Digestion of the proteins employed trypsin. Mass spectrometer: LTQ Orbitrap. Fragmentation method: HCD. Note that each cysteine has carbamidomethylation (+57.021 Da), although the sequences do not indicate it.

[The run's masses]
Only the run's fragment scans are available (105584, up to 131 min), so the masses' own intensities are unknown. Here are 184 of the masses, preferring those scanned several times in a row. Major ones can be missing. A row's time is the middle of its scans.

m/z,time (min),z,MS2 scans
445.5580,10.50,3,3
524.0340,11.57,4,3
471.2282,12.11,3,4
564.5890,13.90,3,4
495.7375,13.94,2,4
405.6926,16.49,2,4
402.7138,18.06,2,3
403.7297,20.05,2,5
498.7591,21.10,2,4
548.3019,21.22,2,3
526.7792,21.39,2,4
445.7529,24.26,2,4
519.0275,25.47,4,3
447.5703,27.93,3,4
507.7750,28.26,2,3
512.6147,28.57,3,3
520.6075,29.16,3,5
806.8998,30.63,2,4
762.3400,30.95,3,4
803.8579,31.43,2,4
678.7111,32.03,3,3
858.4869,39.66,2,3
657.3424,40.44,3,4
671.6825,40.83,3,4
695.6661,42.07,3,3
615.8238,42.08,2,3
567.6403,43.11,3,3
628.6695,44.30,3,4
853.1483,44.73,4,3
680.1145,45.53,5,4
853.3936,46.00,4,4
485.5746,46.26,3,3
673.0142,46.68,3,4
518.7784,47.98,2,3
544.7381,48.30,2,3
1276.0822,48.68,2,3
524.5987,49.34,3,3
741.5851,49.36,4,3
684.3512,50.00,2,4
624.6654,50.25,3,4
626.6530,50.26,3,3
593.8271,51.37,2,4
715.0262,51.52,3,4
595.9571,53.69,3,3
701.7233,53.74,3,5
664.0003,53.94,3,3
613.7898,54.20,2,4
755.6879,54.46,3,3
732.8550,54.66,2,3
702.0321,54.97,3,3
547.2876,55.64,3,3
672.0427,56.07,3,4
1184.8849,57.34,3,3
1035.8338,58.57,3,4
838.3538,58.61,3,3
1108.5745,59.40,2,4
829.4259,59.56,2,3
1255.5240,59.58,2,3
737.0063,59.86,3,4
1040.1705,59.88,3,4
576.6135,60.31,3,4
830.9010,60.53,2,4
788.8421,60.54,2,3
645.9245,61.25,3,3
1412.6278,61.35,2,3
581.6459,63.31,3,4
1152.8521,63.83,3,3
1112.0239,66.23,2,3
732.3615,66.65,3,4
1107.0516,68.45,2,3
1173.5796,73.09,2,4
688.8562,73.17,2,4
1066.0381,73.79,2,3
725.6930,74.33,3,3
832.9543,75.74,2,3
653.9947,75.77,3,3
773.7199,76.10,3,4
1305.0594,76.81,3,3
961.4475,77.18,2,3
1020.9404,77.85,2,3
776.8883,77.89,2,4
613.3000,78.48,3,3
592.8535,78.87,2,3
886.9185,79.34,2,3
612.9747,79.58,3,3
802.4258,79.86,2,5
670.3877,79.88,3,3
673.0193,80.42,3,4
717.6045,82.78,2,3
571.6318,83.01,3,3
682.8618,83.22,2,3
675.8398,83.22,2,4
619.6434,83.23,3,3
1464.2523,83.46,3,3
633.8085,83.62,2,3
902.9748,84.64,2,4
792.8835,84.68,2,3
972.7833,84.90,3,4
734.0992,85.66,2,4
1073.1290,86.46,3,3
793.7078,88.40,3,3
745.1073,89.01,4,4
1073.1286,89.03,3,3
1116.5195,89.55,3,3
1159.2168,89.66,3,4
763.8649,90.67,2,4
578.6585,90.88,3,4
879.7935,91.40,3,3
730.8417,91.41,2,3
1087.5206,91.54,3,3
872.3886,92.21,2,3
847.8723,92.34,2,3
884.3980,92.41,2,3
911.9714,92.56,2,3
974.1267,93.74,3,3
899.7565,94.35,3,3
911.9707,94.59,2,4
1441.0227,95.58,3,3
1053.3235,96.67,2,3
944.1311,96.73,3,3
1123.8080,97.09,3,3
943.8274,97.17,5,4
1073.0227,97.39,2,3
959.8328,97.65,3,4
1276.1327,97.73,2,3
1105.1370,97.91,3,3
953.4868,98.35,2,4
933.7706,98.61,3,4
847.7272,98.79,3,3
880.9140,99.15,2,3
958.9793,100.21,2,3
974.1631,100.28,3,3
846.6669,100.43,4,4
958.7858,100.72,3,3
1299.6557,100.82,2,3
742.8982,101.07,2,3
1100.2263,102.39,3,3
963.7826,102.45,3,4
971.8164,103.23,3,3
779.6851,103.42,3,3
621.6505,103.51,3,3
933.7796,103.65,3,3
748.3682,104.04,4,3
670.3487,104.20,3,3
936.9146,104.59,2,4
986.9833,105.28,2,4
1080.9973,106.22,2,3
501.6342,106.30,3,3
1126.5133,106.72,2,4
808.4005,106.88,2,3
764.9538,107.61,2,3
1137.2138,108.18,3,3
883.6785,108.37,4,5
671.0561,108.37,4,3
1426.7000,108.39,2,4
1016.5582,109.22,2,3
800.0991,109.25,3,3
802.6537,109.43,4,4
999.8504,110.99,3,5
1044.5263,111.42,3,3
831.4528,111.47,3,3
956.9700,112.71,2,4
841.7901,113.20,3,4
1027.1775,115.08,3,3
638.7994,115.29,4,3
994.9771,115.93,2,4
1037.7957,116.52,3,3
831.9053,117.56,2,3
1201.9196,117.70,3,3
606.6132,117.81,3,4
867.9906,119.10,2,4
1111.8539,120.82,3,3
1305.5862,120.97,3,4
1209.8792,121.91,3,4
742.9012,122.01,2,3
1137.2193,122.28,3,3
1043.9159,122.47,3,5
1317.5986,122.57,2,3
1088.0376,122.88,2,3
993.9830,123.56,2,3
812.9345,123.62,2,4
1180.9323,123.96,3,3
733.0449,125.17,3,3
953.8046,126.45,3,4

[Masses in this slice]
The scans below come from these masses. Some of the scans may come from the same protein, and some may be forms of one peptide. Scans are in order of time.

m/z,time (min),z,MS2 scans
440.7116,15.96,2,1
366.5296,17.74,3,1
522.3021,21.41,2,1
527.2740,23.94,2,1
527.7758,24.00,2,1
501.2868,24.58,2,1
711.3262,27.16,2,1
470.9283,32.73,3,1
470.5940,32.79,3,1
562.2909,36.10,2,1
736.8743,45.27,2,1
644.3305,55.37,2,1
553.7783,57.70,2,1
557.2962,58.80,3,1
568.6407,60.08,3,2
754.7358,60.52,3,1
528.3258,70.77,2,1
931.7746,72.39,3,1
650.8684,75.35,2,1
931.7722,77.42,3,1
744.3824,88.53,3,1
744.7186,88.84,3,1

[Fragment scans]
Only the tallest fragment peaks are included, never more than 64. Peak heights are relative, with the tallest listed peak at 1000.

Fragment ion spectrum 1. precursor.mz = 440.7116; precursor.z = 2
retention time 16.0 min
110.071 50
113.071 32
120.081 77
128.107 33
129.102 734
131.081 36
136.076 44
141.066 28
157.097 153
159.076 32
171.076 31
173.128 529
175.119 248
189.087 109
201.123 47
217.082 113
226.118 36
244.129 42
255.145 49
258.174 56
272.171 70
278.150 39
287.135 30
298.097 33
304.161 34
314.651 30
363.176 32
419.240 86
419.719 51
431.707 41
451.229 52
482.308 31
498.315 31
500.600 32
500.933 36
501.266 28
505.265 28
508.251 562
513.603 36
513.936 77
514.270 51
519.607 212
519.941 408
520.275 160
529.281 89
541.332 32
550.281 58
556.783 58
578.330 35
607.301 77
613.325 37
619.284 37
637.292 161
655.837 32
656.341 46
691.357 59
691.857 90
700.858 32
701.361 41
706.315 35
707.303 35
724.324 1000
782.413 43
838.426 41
Hits:
1. GVSEGFER, near certain
Labelled peaks: 175.119 y1; 304.161 y2; 451.229 y3; 508.251 y4; 637.292 y5; 724.324 y6; 157.097 b2; 244.129 b3; 287.135 y2-17; 619.284 y5-18; 707.303 y6-17; 226.118 b3-18; 129.102 a2; 431.707 p-18^2+; 189.087 SE-28 internal; 217.082 SE internal; 120.081 Imm-F

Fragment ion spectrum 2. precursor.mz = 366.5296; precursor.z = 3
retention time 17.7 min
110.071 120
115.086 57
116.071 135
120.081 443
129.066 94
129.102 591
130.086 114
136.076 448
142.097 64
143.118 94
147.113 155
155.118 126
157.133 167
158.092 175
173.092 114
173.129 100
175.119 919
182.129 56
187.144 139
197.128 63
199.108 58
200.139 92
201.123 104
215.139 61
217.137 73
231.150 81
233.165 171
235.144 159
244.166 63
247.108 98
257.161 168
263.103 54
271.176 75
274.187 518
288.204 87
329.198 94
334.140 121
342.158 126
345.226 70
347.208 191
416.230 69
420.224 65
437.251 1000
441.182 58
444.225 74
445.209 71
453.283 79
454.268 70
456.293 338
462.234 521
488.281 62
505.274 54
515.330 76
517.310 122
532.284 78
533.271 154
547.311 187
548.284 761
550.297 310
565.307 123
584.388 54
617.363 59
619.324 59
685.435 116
Hits:
1. KAFDAQYVR, near certain
Labelled peaks: 175.119 y1; 274.187 y2; 437.251 y3; 565.307 y4; 200.139 b2; 347.208 b3; 462.234 b4; 533.271 b5; 158.092 y1-17; 257.161 y2-17; 420.224 y3-17; 548.284 y4-17; 619.324 y5-17; 182.129 b2-18; 329.198 b3-18; 444.225 b4-18; 445.209 b4-17; 505.274 a5; 263.103 FD internal; 334.140 AFD internal; 120.081 Imm-F; 136.076 Imm-Y

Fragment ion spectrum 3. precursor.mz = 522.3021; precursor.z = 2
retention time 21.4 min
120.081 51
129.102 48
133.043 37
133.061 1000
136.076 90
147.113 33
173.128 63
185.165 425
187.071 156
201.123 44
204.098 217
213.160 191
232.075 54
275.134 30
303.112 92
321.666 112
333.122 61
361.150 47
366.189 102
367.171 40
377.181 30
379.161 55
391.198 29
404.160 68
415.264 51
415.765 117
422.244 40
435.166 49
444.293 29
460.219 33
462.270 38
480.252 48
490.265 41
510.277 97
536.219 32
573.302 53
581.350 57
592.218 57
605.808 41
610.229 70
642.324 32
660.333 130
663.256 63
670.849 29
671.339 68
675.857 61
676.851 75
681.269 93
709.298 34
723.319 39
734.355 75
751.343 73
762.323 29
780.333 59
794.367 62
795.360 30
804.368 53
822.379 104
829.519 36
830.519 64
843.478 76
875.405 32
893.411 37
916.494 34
Hits:
1. TVYVHGLVR, very likely
Labelled peaks: 444.293 y4; 581.350 y5; 843.478 y7; 422.244 y7^2+; 201.123 b2; 173.128 a2; 136.076 Imm-Y

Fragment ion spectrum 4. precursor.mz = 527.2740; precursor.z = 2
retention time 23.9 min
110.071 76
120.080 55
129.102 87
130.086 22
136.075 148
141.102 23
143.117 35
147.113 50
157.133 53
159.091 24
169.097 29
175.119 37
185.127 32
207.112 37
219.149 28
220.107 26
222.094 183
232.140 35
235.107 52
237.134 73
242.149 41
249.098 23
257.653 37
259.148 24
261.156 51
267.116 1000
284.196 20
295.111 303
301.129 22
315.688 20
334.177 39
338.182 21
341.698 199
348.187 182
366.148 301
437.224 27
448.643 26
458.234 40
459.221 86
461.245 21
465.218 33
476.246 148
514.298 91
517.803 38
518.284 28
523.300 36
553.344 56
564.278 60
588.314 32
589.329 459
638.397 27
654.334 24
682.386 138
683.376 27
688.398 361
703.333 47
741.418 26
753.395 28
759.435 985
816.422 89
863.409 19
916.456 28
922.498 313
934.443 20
Hits:
1. MYAVIQSGGK, near certain
Labelled peaks: 147.113 y1; 261.156 y3; 348.187 y4; 476.246 y5; 589.329 y6; 688.398 y7; 759.435 y8; 922.498 y9; 295.111 b2; 366.148 b3; 465.218 b4; 129.102 y1-18; 130.086 y1-17; 458.234 y5-18; 459.221 y5-17; 741.418 y8-18; 267.116 a2; 437.224 a4; 207.112 YA-28 internal; 235.107 YA internal; 242.149 IQ internal; 284.196 AVI internal; 334.177 YAV internal; 136.075 Imm-Y

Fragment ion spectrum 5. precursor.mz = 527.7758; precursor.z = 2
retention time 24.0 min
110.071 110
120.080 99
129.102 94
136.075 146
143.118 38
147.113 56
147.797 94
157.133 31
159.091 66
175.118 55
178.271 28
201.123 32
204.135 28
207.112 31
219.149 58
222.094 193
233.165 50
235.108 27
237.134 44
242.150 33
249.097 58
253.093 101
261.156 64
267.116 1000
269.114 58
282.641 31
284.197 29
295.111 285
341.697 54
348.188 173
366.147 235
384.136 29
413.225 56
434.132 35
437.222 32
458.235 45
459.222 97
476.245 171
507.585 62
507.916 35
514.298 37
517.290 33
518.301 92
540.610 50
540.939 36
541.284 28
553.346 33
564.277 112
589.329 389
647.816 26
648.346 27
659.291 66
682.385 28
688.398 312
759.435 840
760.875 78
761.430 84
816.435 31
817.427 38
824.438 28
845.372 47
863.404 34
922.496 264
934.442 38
Hits:
1. MYAVIQSGGK as its M+1 isotope, near certain
Labelled peaks: 147.113 y1; 204.135 y2; 261.156 y3; 348.188 y4; 476.245 y5; 589.329 y6; 688.398 y7; 759.435 y8; 922.496 y9; 295.111 b2; 366.147 b3; 129.102 y1-18; 458.235 y5-18; 459.222 y5-17; 267.116 a2; 207.112 YA-28 internal; 235.108 YA internal; 242.150 IQ internal; 284.197 AVI internal; 136.075 Imm-Y

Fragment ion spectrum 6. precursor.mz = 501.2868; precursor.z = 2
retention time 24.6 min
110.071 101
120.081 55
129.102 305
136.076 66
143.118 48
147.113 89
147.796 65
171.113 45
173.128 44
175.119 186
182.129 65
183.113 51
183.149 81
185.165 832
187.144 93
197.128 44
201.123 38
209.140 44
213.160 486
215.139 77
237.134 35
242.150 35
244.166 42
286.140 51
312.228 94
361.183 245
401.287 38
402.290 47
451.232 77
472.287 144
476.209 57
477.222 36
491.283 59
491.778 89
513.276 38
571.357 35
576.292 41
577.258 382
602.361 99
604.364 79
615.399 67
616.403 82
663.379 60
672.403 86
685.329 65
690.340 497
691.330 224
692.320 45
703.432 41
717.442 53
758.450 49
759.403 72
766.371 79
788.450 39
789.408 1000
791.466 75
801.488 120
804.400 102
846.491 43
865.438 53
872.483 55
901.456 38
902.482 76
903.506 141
Hits:
1. VIVITDGER, near certain
Labelled peaks: 175.119 y1; 361.183 y3; 476.209 y4; 577.258 y5; 690.340 y6; 789.408 y7; 213.160 b2; 312.228 b3; 185.165 a2; 187.144 IT-28 internal; 197.128 IT-18 internal; 215.139 IT internal

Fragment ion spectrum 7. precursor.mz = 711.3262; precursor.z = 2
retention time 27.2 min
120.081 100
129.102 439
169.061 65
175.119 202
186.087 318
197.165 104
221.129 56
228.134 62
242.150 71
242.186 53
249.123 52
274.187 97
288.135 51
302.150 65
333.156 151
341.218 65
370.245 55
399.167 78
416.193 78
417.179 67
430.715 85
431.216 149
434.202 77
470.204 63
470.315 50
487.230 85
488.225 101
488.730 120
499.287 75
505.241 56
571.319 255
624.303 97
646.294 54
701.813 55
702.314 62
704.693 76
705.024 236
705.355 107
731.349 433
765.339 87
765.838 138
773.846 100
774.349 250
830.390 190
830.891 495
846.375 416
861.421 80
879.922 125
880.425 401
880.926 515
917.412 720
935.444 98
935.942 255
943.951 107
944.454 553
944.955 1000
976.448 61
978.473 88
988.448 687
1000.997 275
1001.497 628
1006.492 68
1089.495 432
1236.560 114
Hits:
1. ANFTAADCPADIR, near certain
Labelled peaks: 175.119 y1; 571.319 y5; 731.349 y6; 846.375 y7; 917.412 y8; 988.448 y9; 1089.495 y10; 1236.560 y11; 186.087 b2; 333.156 b3; 434.202 b4; 505.241 b5; 169.061 b2-17; 416.193 b4-18; 417.179 b4-17; 487.230 b5-18; 702.314 p-18^2+; 120.081 Imm-F

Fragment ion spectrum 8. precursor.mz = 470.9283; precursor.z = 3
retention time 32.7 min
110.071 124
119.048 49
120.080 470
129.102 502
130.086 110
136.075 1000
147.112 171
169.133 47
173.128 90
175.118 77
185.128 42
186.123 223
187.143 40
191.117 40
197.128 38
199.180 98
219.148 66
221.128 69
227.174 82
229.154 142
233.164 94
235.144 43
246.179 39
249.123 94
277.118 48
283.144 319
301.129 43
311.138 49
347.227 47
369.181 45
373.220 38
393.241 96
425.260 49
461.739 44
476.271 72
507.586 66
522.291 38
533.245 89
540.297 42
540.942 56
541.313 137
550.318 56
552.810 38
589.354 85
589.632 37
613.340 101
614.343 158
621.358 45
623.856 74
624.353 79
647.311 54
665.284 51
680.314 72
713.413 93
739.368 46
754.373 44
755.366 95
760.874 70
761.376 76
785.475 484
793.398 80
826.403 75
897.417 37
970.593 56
Hits:
1. YFEGKPVIETVK as its M+1 isotope, near certain
Labelled peaks: 147.112 y1; 246.179 y2; 347.227 y3; 476.271 y4; 589.354 y5; 785.475 y7; 393.241 y7^2+; 970.593 y9; 550.318 y10^2+; 623.856 y11^2+; 311.138 b2; 129.102 y1-18; 130.086 y1-17; 229.154 y2-17; 541.313 y10-18^2+; 283.144 a2; 169.133 PV-28 internal; 186.123 GK internal; 197.128 PV internal; 249.123 FE-28 internal; 277.118 FE internal; 540.297 PVIET internal; 120.080 Imm-F; 136.075 Imm-Y; 624.353 y11^2+ M+1

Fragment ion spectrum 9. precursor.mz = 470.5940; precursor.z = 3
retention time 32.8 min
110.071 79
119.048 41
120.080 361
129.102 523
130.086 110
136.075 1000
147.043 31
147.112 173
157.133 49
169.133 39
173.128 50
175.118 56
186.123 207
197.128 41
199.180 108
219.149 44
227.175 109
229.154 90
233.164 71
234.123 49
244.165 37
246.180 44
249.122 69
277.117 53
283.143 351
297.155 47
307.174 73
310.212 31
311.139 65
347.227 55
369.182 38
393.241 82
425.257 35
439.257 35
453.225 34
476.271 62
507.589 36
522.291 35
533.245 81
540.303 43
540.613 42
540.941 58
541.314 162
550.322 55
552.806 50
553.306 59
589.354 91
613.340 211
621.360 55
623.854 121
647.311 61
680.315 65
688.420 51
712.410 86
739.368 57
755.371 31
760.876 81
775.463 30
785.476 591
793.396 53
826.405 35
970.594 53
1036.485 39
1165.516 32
Hits:
1. YFEGKPVIETVK, near certain
Labelled peaks: 147.112 y1; 246.180 y2; 347.227 y3; 476.271 y4; 589.354 y5; 688.420 y6; 785.476 y7; 393.241 y7^2+; 970.594 y9; 550.322 y10^2+; 623.854 y11^2+; 311.139 b2; 129.102 y1-18; 130.086 y1-17; 229.154 y2-17; 541.314 y10-18^2+; 283.143 a2; 169.133 PV-28 internal; 186.123 GK internal; 197.128 PV internal; 249.122 FE-28 internal; 277.117 FE internal; 310.212 PVI internal; 439.257 PVIE internal; 540.303 PVIET internal; 120.080 Imm-F; 136.075 Imm-Y

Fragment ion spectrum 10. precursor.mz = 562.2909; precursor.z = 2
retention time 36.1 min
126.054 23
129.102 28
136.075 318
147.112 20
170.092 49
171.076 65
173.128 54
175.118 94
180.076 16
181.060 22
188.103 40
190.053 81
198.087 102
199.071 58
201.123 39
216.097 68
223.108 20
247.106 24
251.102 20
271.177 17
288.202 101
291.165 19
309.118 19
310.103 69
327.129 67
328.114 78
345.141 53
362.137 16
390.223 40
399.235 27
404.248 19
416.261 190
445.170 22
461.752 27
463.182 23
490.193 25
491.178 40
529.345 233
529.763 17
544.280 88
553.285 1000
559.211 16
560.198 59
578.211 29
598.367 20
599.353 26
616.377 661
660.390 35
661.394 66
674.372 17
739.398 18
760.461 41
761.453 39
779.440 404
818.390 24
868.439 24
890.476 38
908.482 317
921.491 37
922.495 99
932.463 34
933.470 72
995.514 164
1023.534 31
Hits:
1. QSEYSLQLR, near certain
Labelled peaks: 175.118 y1; 288.202 y2; 416.261 y3; 529.345 y4; 616.377 y5; 779.440 y6; 390.223 y6^2+; 908.482 y7; 995.514 y8; 216.097 b2; 345.141 b3; 271.177 y2-17; 399.235 y3-17; 598.367 y5-18; 599.353 y5-17; 890.476 y7-18; 198.087 b2-18; 199.071 b2-17; 327.129 b3-18; 328.114 b3-17; 490.193 b4-18; 491.178 b4-17; 578.211 b5-17; 188.103 a2; 553.285 p-18^2+; 173.128 SL-28 internal; 201.123 SL internal; 223.108 YS-28 internal; 251.102 YS internal; 136.075 Imm-Y

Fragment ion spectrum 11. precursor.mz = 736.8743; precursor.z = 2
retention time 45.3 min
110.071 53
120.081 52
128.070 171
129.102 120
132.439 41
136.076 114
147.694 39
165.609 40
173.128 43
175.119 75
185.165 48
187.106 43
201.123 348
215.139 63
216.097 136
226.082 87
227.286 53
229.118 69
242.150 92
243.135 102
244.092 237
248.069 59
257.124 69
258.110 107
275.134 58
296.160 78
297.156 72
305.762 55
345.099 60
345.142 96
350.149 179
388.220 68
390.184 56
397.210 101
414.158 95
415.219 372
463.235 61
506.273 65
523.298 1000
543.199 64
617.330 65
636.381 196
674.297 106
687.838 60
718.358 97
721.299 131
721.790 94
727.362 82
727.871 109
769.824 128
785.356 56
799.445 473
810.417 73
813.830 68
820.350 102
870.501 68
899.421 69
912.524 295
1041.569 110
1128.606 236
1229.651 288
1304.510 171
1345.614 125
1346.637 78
Hits:
1. NETSEIYIPPGPR, near certain
Labelled peaks: 175.119 y1; 523.298 y5; 636.381 y6; 799.445 y7; 912.524 y8; 1041.569 y9; 1128.606 y10; 1229.651 y11; 244.092 b2; 345.142 b3; 674.297 b6; 506.273 y5-17; 226.082 b2-18; 414.158 b4-18; 543.199 b5-18; 216.097 a2; 727.871 p-18^2+; 215.139 EI-28 internal; 243.135 EI internal; 136.076 Imm-Y

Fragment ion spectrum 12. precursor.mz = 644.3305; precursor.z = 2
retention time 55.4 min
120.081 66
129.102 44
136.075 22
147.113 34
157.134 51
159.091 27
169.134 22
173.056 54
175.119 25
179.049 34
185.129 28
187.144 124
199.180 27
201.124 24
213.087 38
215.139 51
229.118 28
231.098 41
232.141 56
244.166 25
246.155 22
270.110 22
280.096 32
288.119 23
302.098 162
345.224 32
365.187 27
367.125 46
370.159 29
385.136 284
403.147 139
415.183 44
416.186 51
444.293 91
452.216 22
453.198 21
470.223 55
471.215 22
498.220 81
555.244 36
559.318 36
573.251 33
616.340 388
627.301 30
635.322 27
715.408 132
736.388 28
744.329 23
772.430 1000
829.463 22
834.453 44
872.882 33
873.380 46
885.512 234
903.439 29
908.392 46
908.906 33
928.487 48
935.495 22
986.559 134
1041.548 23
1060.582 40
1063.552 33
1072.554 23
Hits:
1. DGETIGVGDVLGR, near certain
Labelled peaks: 175.119 y1; 232.141 y2; 345.224 y3; 444.293 y4; 559.318 y5; 616.340 y6; 715.408 y7; 772.430 y8; 885.512 y9; 986.559 y10; 173.056 b2; 302.098 b3; 403.147 b4; 573.251 b6; 385.136 b4-18; 498.220 b5-18; 555.244 b6-18; 635.322 p-18^2+; 187.144 TI-28 internal; 213.087 ET-18 internal; 215.139 TI internal; 231.098 ET internal; 270.110 GET-18 internal; 288.119 GET internal

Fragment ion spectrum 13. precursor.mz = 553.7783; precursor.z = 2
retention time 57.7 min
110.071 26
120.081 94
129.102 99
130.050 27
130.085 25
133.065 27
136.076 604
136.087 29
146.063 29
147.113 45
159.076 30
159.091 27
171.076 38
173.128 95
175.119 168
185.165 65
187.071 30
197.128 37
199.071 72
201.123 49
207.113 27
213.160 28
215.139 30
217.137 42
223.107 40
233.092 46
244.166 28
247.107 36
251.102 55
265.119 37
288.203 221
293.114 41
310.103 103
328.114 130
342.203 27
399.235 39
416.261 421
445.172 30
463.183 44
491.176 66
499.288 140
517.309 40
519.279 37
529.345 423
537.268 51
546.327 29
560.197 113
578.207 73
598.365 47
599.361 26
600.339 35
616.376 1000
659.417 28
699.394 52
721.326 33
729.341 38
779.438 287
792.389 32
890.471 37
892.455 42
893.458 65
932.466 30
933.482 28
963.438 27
Relative to scan 10, this peptide measures about 17.03 Da lighter. Recurring here: that scan's y1, y2, y3, y4, y5 and y6. Shifted by that mass: scan 10's b2 to 199.071, b3 to 328.114.
Hits:
1. (pyro)-QSEYSLQLR, near certain
Labelled peaks: 175.119 y1; 288.203 y2; 416.261 y3; 529.345 y4; 616.376 y5; 779.438 y6; 199.071 b2; 328.114 b3; 491.176 b4; 578.207 b5; 399.235 y3-17; 598.365 y5-18; 890.471 y7-18; 310.103 b3-18; 560.197 b5-18; 171.076 a2; 463.183 a4; 173.128 SL-28 internal; 201.123 SL internal; 223.107 YS-28 internal; 233.092 YS-18 internal; 251.102 YS internal; 265.119 EY-28 internal; 293.114 EY internal; 136.076 Imm-Y

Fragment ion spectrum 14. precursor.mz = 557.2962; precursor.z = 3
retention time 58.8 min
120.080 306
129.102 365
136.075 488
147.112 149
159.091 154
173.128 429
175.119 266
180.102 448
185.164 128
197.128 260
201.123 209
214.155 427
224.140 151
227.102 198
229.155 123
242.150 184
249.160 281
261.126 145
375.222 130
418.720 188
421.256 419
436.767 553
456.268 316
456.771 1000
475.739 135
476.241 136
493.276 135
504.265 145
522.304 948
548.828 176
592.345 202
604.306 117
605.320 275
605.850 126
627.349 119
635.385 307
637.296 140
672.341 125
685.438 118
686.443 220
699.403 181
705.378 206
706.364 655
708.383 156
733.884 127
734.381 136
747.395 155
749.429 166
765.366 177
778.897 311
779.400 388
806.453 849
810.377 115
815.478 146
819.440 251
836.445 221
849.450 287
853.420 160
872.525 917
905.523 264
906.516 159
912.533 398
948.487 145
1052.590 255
Hits:
1. IM(ox)NDKFVGNLTFVR, near certain
Labelled peaks: 175.119 y1; 421.256 y3; 522.304 y4; 635.385 y5; 749.429 y6; 375.222 y6^2+; 806.453 y7; 905.523 y8; 1052.590 y9; 705.378 y12^2+; 778.897 y13^2+; 261.126 b2; 765.366 b6; 197.128 b2-64; 120.080 Imm-F; 779.400 y13^2+ M+1

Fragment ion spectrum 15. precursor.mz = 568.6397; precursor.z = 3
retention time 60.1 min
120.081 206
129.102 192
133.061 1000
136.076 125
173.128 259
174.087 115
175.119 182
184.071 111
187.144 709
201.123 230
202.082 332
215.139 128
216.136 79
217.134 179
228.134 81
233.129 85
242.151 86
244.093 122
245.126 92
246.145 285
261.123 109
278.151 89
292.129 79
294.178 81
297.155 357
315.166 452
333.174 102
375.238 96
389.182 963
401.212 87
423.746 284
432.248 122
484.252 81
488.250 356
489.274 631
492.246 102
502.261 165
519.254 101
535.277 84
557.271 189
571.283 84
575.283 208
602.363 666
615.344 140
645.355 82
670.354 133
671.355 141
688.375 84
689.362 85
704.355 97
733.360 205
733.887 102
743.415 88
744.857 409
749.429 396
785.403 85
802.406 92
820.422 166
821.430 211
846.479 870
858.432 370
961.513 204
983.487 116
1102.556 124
Hits:
1. SKGQTLQDPFLNSLR, near certain
Labelled peaks: 175.119 y1; 375.238 y3; 489.274 y4; 602.363 y5; 749.429 y6; 846.479 y7; 423.746 y7^2+; 961.513 y8; 216.136 b2; 401.212 b4; 502.261 b5; 615.344 b6; 743.415 b7; 858.432 b8; 1102.556 b10; 484.252 b5-18; 297.155 LNS-18 internal; 315.166 LNS internal; 120.081 Imm-F

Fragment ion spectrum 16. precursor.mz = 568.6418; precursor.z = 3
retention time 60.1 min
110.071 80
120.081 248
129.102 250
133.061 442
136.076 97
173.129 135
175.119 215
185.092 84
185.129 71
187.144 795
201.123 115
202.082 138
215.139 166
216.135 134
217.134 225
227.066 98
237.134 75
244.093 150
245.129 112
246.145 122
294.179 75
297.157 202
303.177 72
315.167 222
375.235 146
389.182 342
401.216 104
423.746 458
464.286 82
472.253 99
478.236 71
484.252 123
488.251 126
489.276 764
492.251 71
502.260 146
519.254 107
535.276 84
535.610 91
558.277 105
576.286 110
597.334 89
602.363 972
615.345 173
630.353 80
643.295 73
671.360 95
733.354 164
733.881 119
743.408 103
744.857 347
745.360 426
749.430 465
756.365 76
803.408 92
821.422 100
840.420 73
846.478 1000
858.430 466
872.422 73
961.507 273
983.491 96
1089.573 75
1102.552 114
Same precursor as scan 15 and at about the same time. The peaks in common include scan 15's y1, y3, y4, y5, y6, y7, y7^2+ and y8.
Hits:
1. SKGQTLQDPFLNSLR, near certain
Labelled peaks: 175.119 y1; 375.235 y3; 489.276 y4; 602.363 y5; 749.430 y6; 846.478 y7; 423.746 y7^2+; 961.507 y8; 1089.573 y9; 216.135 b2; 401.216 b4; 502.260 b5; 615.345 b6; 743.408 b7; 858.430 b8; 1102.552 b10; 472.253 y4-17; 484.252 b5-18; 597.334 b6-18; 840.420 b8-18; 173.129 SL-28 internal; 187.144 TL-28 internal; 201.123 SL internal; 202.082 NS internal; 215.139 TL internal; 217.134 PF-28 internal; 244.093 QD internal; 245.129 PF internal; 297.157 LNS-18 internal; 315.167 LNS internal; 120.081 Imm-F

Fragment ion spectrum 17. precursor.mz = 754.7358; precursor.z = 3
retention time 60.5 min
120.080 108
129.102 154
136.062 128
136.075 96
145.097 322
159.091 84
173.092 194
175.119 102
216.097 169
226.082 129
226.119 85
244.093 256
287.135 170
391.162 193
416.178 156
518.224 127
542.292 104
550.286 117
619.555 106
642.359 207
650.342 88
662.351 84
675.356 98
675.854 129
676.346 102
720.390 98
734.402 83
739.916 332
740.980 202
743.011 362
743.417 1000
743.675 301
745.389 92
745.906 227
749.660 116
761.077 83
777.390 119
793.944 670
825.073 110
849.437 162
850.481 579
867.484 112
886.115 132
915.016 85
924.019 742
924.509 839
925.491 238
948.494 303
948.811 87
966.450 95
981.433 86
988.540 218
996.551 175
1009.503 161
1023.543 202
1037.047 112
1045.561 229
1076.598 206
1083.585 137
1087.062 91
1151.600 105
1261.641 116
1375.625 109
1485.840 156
Hits:
1. TANEFLTPQAIKVEAVSGTSAK, near certain
Labelled peaks: 550.286 y6; 720.390 y8; 849.437 y9; 948.494 y10; 1076.598 y11; 1485.840 y15; 743.417 y15^2+; 793.944 y16^2+; 850.481 y17^2+; 924.019 y18^2+; 988.540 y19^2+; 1045.561 y20^2+; 173.092 b2; 287.135 b3; 416.178 b4; 777.390 b7; 129.102 y1-18; 915.016 y18-18^2+; 1037.047 y20-17^2+; 145.097 a2; 216.097 NE-28 internal; 226.082 NE-18 internal; 226.119 PQ internal; 244.093 NE internal; 391.162 NEF internal; 120.080 Imm-F

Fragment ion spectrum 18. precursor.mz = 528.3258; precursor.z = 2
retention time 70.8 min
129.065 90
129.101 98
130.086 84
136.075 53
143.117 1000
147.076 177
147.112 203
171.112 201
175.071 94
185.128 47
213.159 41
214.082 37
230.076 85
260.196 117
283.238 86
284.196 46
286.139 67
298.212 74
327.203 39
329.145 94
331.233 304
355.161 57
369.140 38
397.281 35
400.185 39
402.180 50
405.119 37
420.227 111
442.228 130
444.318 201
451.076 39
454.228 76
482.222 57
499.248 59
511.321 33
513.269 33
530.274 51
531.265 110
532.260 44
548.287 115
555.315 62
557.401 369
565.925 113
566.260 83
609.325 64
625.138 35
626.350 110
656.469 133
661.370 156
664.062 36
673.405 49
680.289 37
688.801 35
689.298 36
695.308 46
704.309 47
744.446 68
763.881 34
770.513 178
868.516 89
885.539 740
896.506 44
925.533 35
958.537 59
Hits:
1. GIDNVLIAIK, near certain
Labelled peaks: 147.112 y1; 260.196 y2; 331.233 y3; 444.318 y4; 557.401 y5; 656.469 y6; 770.513 y7; 885.539 y8; 171.112 b2; 286.139 b3; 400.185 b4; 499.248 b5; 129.101 y1-18; 130.086 y1-17; 868.516 y8-17; 482.222 b5-17; 143.117 a2; 185.128 IA internal; 213.159 VL internal; 230.076 DN internal; 298.212 LIA internal; 327.203 NVL internal; 329.145 DNV internal; 397.281 VLIA internal; 442.228 IDNV internal

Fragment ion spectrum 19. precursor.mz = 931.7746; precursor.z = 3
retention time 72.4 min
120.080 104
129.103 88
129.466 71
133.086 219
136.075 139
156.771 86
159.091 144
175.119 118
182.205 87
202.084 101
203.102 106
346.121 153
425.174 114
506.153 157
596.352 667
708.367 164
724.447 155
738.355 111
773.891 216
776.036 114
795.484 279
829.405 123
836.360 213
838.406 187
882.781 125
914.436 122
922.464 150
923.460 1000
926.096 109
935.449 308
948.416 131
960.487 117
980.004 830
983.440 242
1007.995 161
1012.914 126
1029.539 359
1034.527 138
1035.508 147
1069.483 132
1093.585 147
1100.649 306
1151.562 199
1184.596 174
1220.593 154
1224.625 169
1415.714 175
Hits:
1. TEDM(ox)DQVLGLEMGADDYVAKPVQPR, near certain
Labelled peaks: 175.119 y1; 596.352 y5; 724.447 y6; 795.484 y7; 1415.714 y13; 708.367 y13^2+; 773.891 y14^2+; 838.406 y15^2+; 923.460 y17^2+; 980.004 y18^2+; 1029.539 y19^2+; 346.121 b3; 829.405 y15-18^2+; 203.102 a2; 926.096 p-17^3+; 506.153 DM(ox)DQ internal; 136.075 Imm-Y

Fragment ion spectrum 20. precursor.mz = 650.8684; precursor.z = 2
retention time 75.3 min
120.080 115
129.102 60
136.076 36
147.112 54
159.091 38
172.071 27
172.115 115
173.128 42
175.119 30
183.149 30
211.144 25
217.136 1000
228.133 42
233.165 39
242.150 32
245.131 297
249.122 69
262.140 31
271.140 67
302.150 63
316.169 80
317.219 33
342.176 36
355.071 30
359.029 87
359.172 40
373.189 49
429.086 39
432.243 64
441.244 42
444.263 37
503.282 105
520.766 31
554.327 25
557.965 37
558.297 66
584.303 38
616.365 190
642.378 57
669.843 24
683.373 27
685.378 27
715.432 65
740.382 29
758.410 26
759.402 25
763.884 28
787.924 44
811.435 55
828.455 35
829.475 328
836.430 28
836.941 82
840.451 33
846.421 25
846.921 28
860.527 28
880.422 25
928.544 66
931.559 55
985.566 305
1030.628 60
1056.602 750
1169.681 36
Hits:
1. MIAGVNVLADAVK, near certain
Labelled peaks: 147.112 y1; 317.219 y3; 432.243 y4; 503.282 y5; 616.365 y6; 715.432 y7; 829.475 y8; 928.544 y9; 985.566 y10; 1056.602 y11; 1169.681 y12; 245.131 b2; 316.169 b3; 373.189 b4; 129.102 y1-18; 217.136 a2; 228.133 AGV internal; 242.150 IAG internal; 271.140 GVN internal; 342.176 AGVN internal

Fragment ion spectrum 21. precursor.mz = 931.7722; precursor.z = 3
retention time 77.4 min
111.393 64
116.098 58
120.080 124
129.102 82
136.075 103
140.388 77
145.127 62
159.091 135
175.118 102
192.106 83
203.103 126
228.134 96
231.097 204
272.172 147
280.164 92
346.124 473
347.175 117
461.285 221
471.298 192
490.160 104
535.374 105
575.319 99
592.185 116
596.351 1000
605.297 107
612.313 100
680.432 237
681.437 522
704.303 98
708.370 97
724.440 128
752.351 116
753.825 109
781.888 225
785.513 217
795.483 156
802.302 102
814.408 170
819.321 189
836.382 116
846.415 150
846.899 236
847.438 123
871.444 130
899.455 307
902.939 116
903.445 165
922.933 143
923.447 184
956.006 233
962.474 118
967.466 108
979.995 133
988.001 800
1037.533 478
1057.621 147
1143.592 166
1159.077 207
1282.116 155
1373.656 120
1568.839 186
The same precursor as scan 19, but 5 min later. A modification may sit on another residue here, which would move the fragments between the two sites. Recurring here: that scan's b3, y1, y5, y6, y7 and y13^2+.
Hits:
1. TEDMDQVLGLEM(ox)GADDYVAKPVQPR, near certain
Labelled peaks: 175.118 y1; 272.172 y2; 596.351 y5; 724.440 y6; 795.483 y7; 1057.621 y9; 708.370 y13^2+; 781.888 y14^2+; 846.415 y15^2+; 902.939 y16^2+; 988.001 y18^2+; 1037.533 y19^2+; 1159.077 y21^2+; 1282.116 y23^2+; 231.097 b2; 346.124 b3; 592.185 b5; 819.321 b7; 192.106 y3-17^2+; 814.408 y15-64^2+; 922.933 y17-17^2+; 956.006 y18-64^2+; 802.302 b7-17; 203.103 a2; 228.134 QV internal; 490.160 DMDQ internal; 136.075 Imm-Y; 903.445 y16^2+ M+1

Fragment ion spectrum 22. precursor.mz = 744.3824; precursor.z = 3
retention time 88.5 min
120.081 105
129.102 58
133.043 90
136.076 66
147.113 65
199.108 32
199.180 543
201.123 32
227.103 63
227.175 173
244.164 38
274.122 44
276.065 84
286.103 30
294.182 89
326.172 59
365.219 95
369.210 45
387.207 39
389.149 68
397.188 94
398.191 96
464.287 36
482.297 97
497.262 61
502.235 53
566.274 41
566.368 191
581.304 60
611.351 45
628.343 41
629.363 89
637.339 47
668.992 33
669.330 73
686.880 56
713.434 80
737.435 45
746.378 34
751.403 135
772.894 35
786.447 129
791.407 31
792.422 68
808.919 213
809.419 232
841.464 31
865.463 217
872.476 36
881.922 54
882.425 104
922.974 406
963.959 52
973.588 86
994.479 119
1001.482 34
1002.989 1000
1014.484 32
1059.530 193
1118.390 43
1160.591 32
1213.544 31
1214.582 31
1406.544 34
Hits:
1. ILCDIDEVIRPDANLEAFK, near certain
Labelled peaks: 147.113 y1; 294.182 y2; 365.219 y3; 792.422 y7; 1160.591 y10; 686.880 y12^2+; 751.403 y13^2+; 808.919 y14^2+; 865.463 y15^2+; 922.974 y16^2+; 1002.989 y17^2+; 668.992 y17^3+; 1059.530 y18^2+; 227.175 b2; 387.207 b3; 502.235 b4; 129.102 y1-18; 628.343 y11-18^2+; 994.479 y17-17^2+; 199.180 a2; 274.122 LC internal; 276.065 CD internal; 389.149 LCD internal; 120.081 Imm-F; 133.043 Imm-C(cam); 669.330 y17^3+ M+1; 809.419 y14^2+ M+1

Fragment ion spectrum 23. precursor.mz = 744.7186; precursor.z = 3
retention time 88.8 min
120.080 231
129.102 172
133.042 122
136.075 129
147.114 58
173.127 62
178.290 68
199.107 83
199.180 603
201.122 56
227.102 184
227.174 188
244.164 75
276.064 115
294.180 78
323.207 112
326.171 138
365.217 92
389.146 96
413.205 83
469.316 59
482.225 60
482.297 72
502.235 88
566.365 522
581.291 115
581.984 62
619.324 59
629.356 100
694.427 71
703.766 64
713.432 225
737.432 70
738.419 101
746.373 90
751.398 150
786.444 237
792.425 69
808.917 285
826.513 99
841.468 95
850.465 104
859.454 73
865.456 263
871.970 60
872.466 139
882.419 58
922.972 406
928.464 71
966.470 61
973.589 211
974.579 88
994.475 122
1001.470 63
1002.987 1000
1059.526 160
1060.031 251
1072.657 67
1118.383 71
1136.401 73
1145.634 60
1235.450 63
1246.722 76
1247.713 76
Hits:
1. ILCDIDEVIRPDANLEAFK as its M+1 isotope, near certain
Labelled peaks: 147.114 y1; 294.180 y2; 365.217 y3; 792.425 y7; 751.398 y13^2+; 808.917 y14^2+; 865.456 y15^2+; 922.972 y16^2+; 1002.987 y17^2+; 1059.526 y18^2+; 227.174 b2; 502.235 b4; 129.102 y1-18; 994.475 y17-17^2+; 199.180 a2; 276.064 CD internal; 389.146 LCD internal; 120.080 Imm-F; 133.042 Imm-C(cam); 1060.031 y18^2+ M+1

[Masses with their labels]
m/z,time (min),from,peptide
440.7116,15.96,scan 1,GVSEGFER
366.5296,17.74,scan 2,KAFDAQYVR
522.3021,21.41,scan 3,TVYVHGLVR
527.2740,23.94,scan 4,MYAVIQSGGK
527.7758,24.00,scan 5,MYAVIQSGGK as its M+1 isotope
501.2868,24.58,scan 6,VIVITDGER
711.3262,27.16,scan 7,ANFTAADCPADIR
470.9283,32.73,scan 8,YFEGKPVIETVK as its M+1 isotope
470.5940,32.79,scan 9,YFEGKPVIETVK
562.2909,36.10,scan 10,QSEYSLQLR
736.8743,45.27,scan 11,NETSEIYIPPGPR
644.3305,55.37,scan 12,DGETIGVGDVLGR
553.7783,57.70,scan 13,(pyro)-QSEYSLQLR
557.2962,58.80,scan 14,IM(ox)NDKFVGNLTFVR
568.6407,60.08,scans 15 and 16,SKGQTLQDPFLNSLR
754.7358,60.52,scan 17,TANEFLTPQAIKVEAVSGTSAK
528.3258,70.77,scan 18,GIDNVLIAIK
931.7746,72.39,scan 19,TEDM(ox)DQVLGLEMGADDYVAKPVQPR
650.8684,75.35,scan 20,MIAGVNVLADAVK
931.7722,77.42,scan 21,TEDMDQVLGLEM(ox)GADDYVAKPVQPR
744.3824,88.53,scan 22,ILCDIDEVIRPDANLEAFK
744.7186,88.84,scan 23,ILCDIDEVIRPDANLEAFK as its M+1 isotope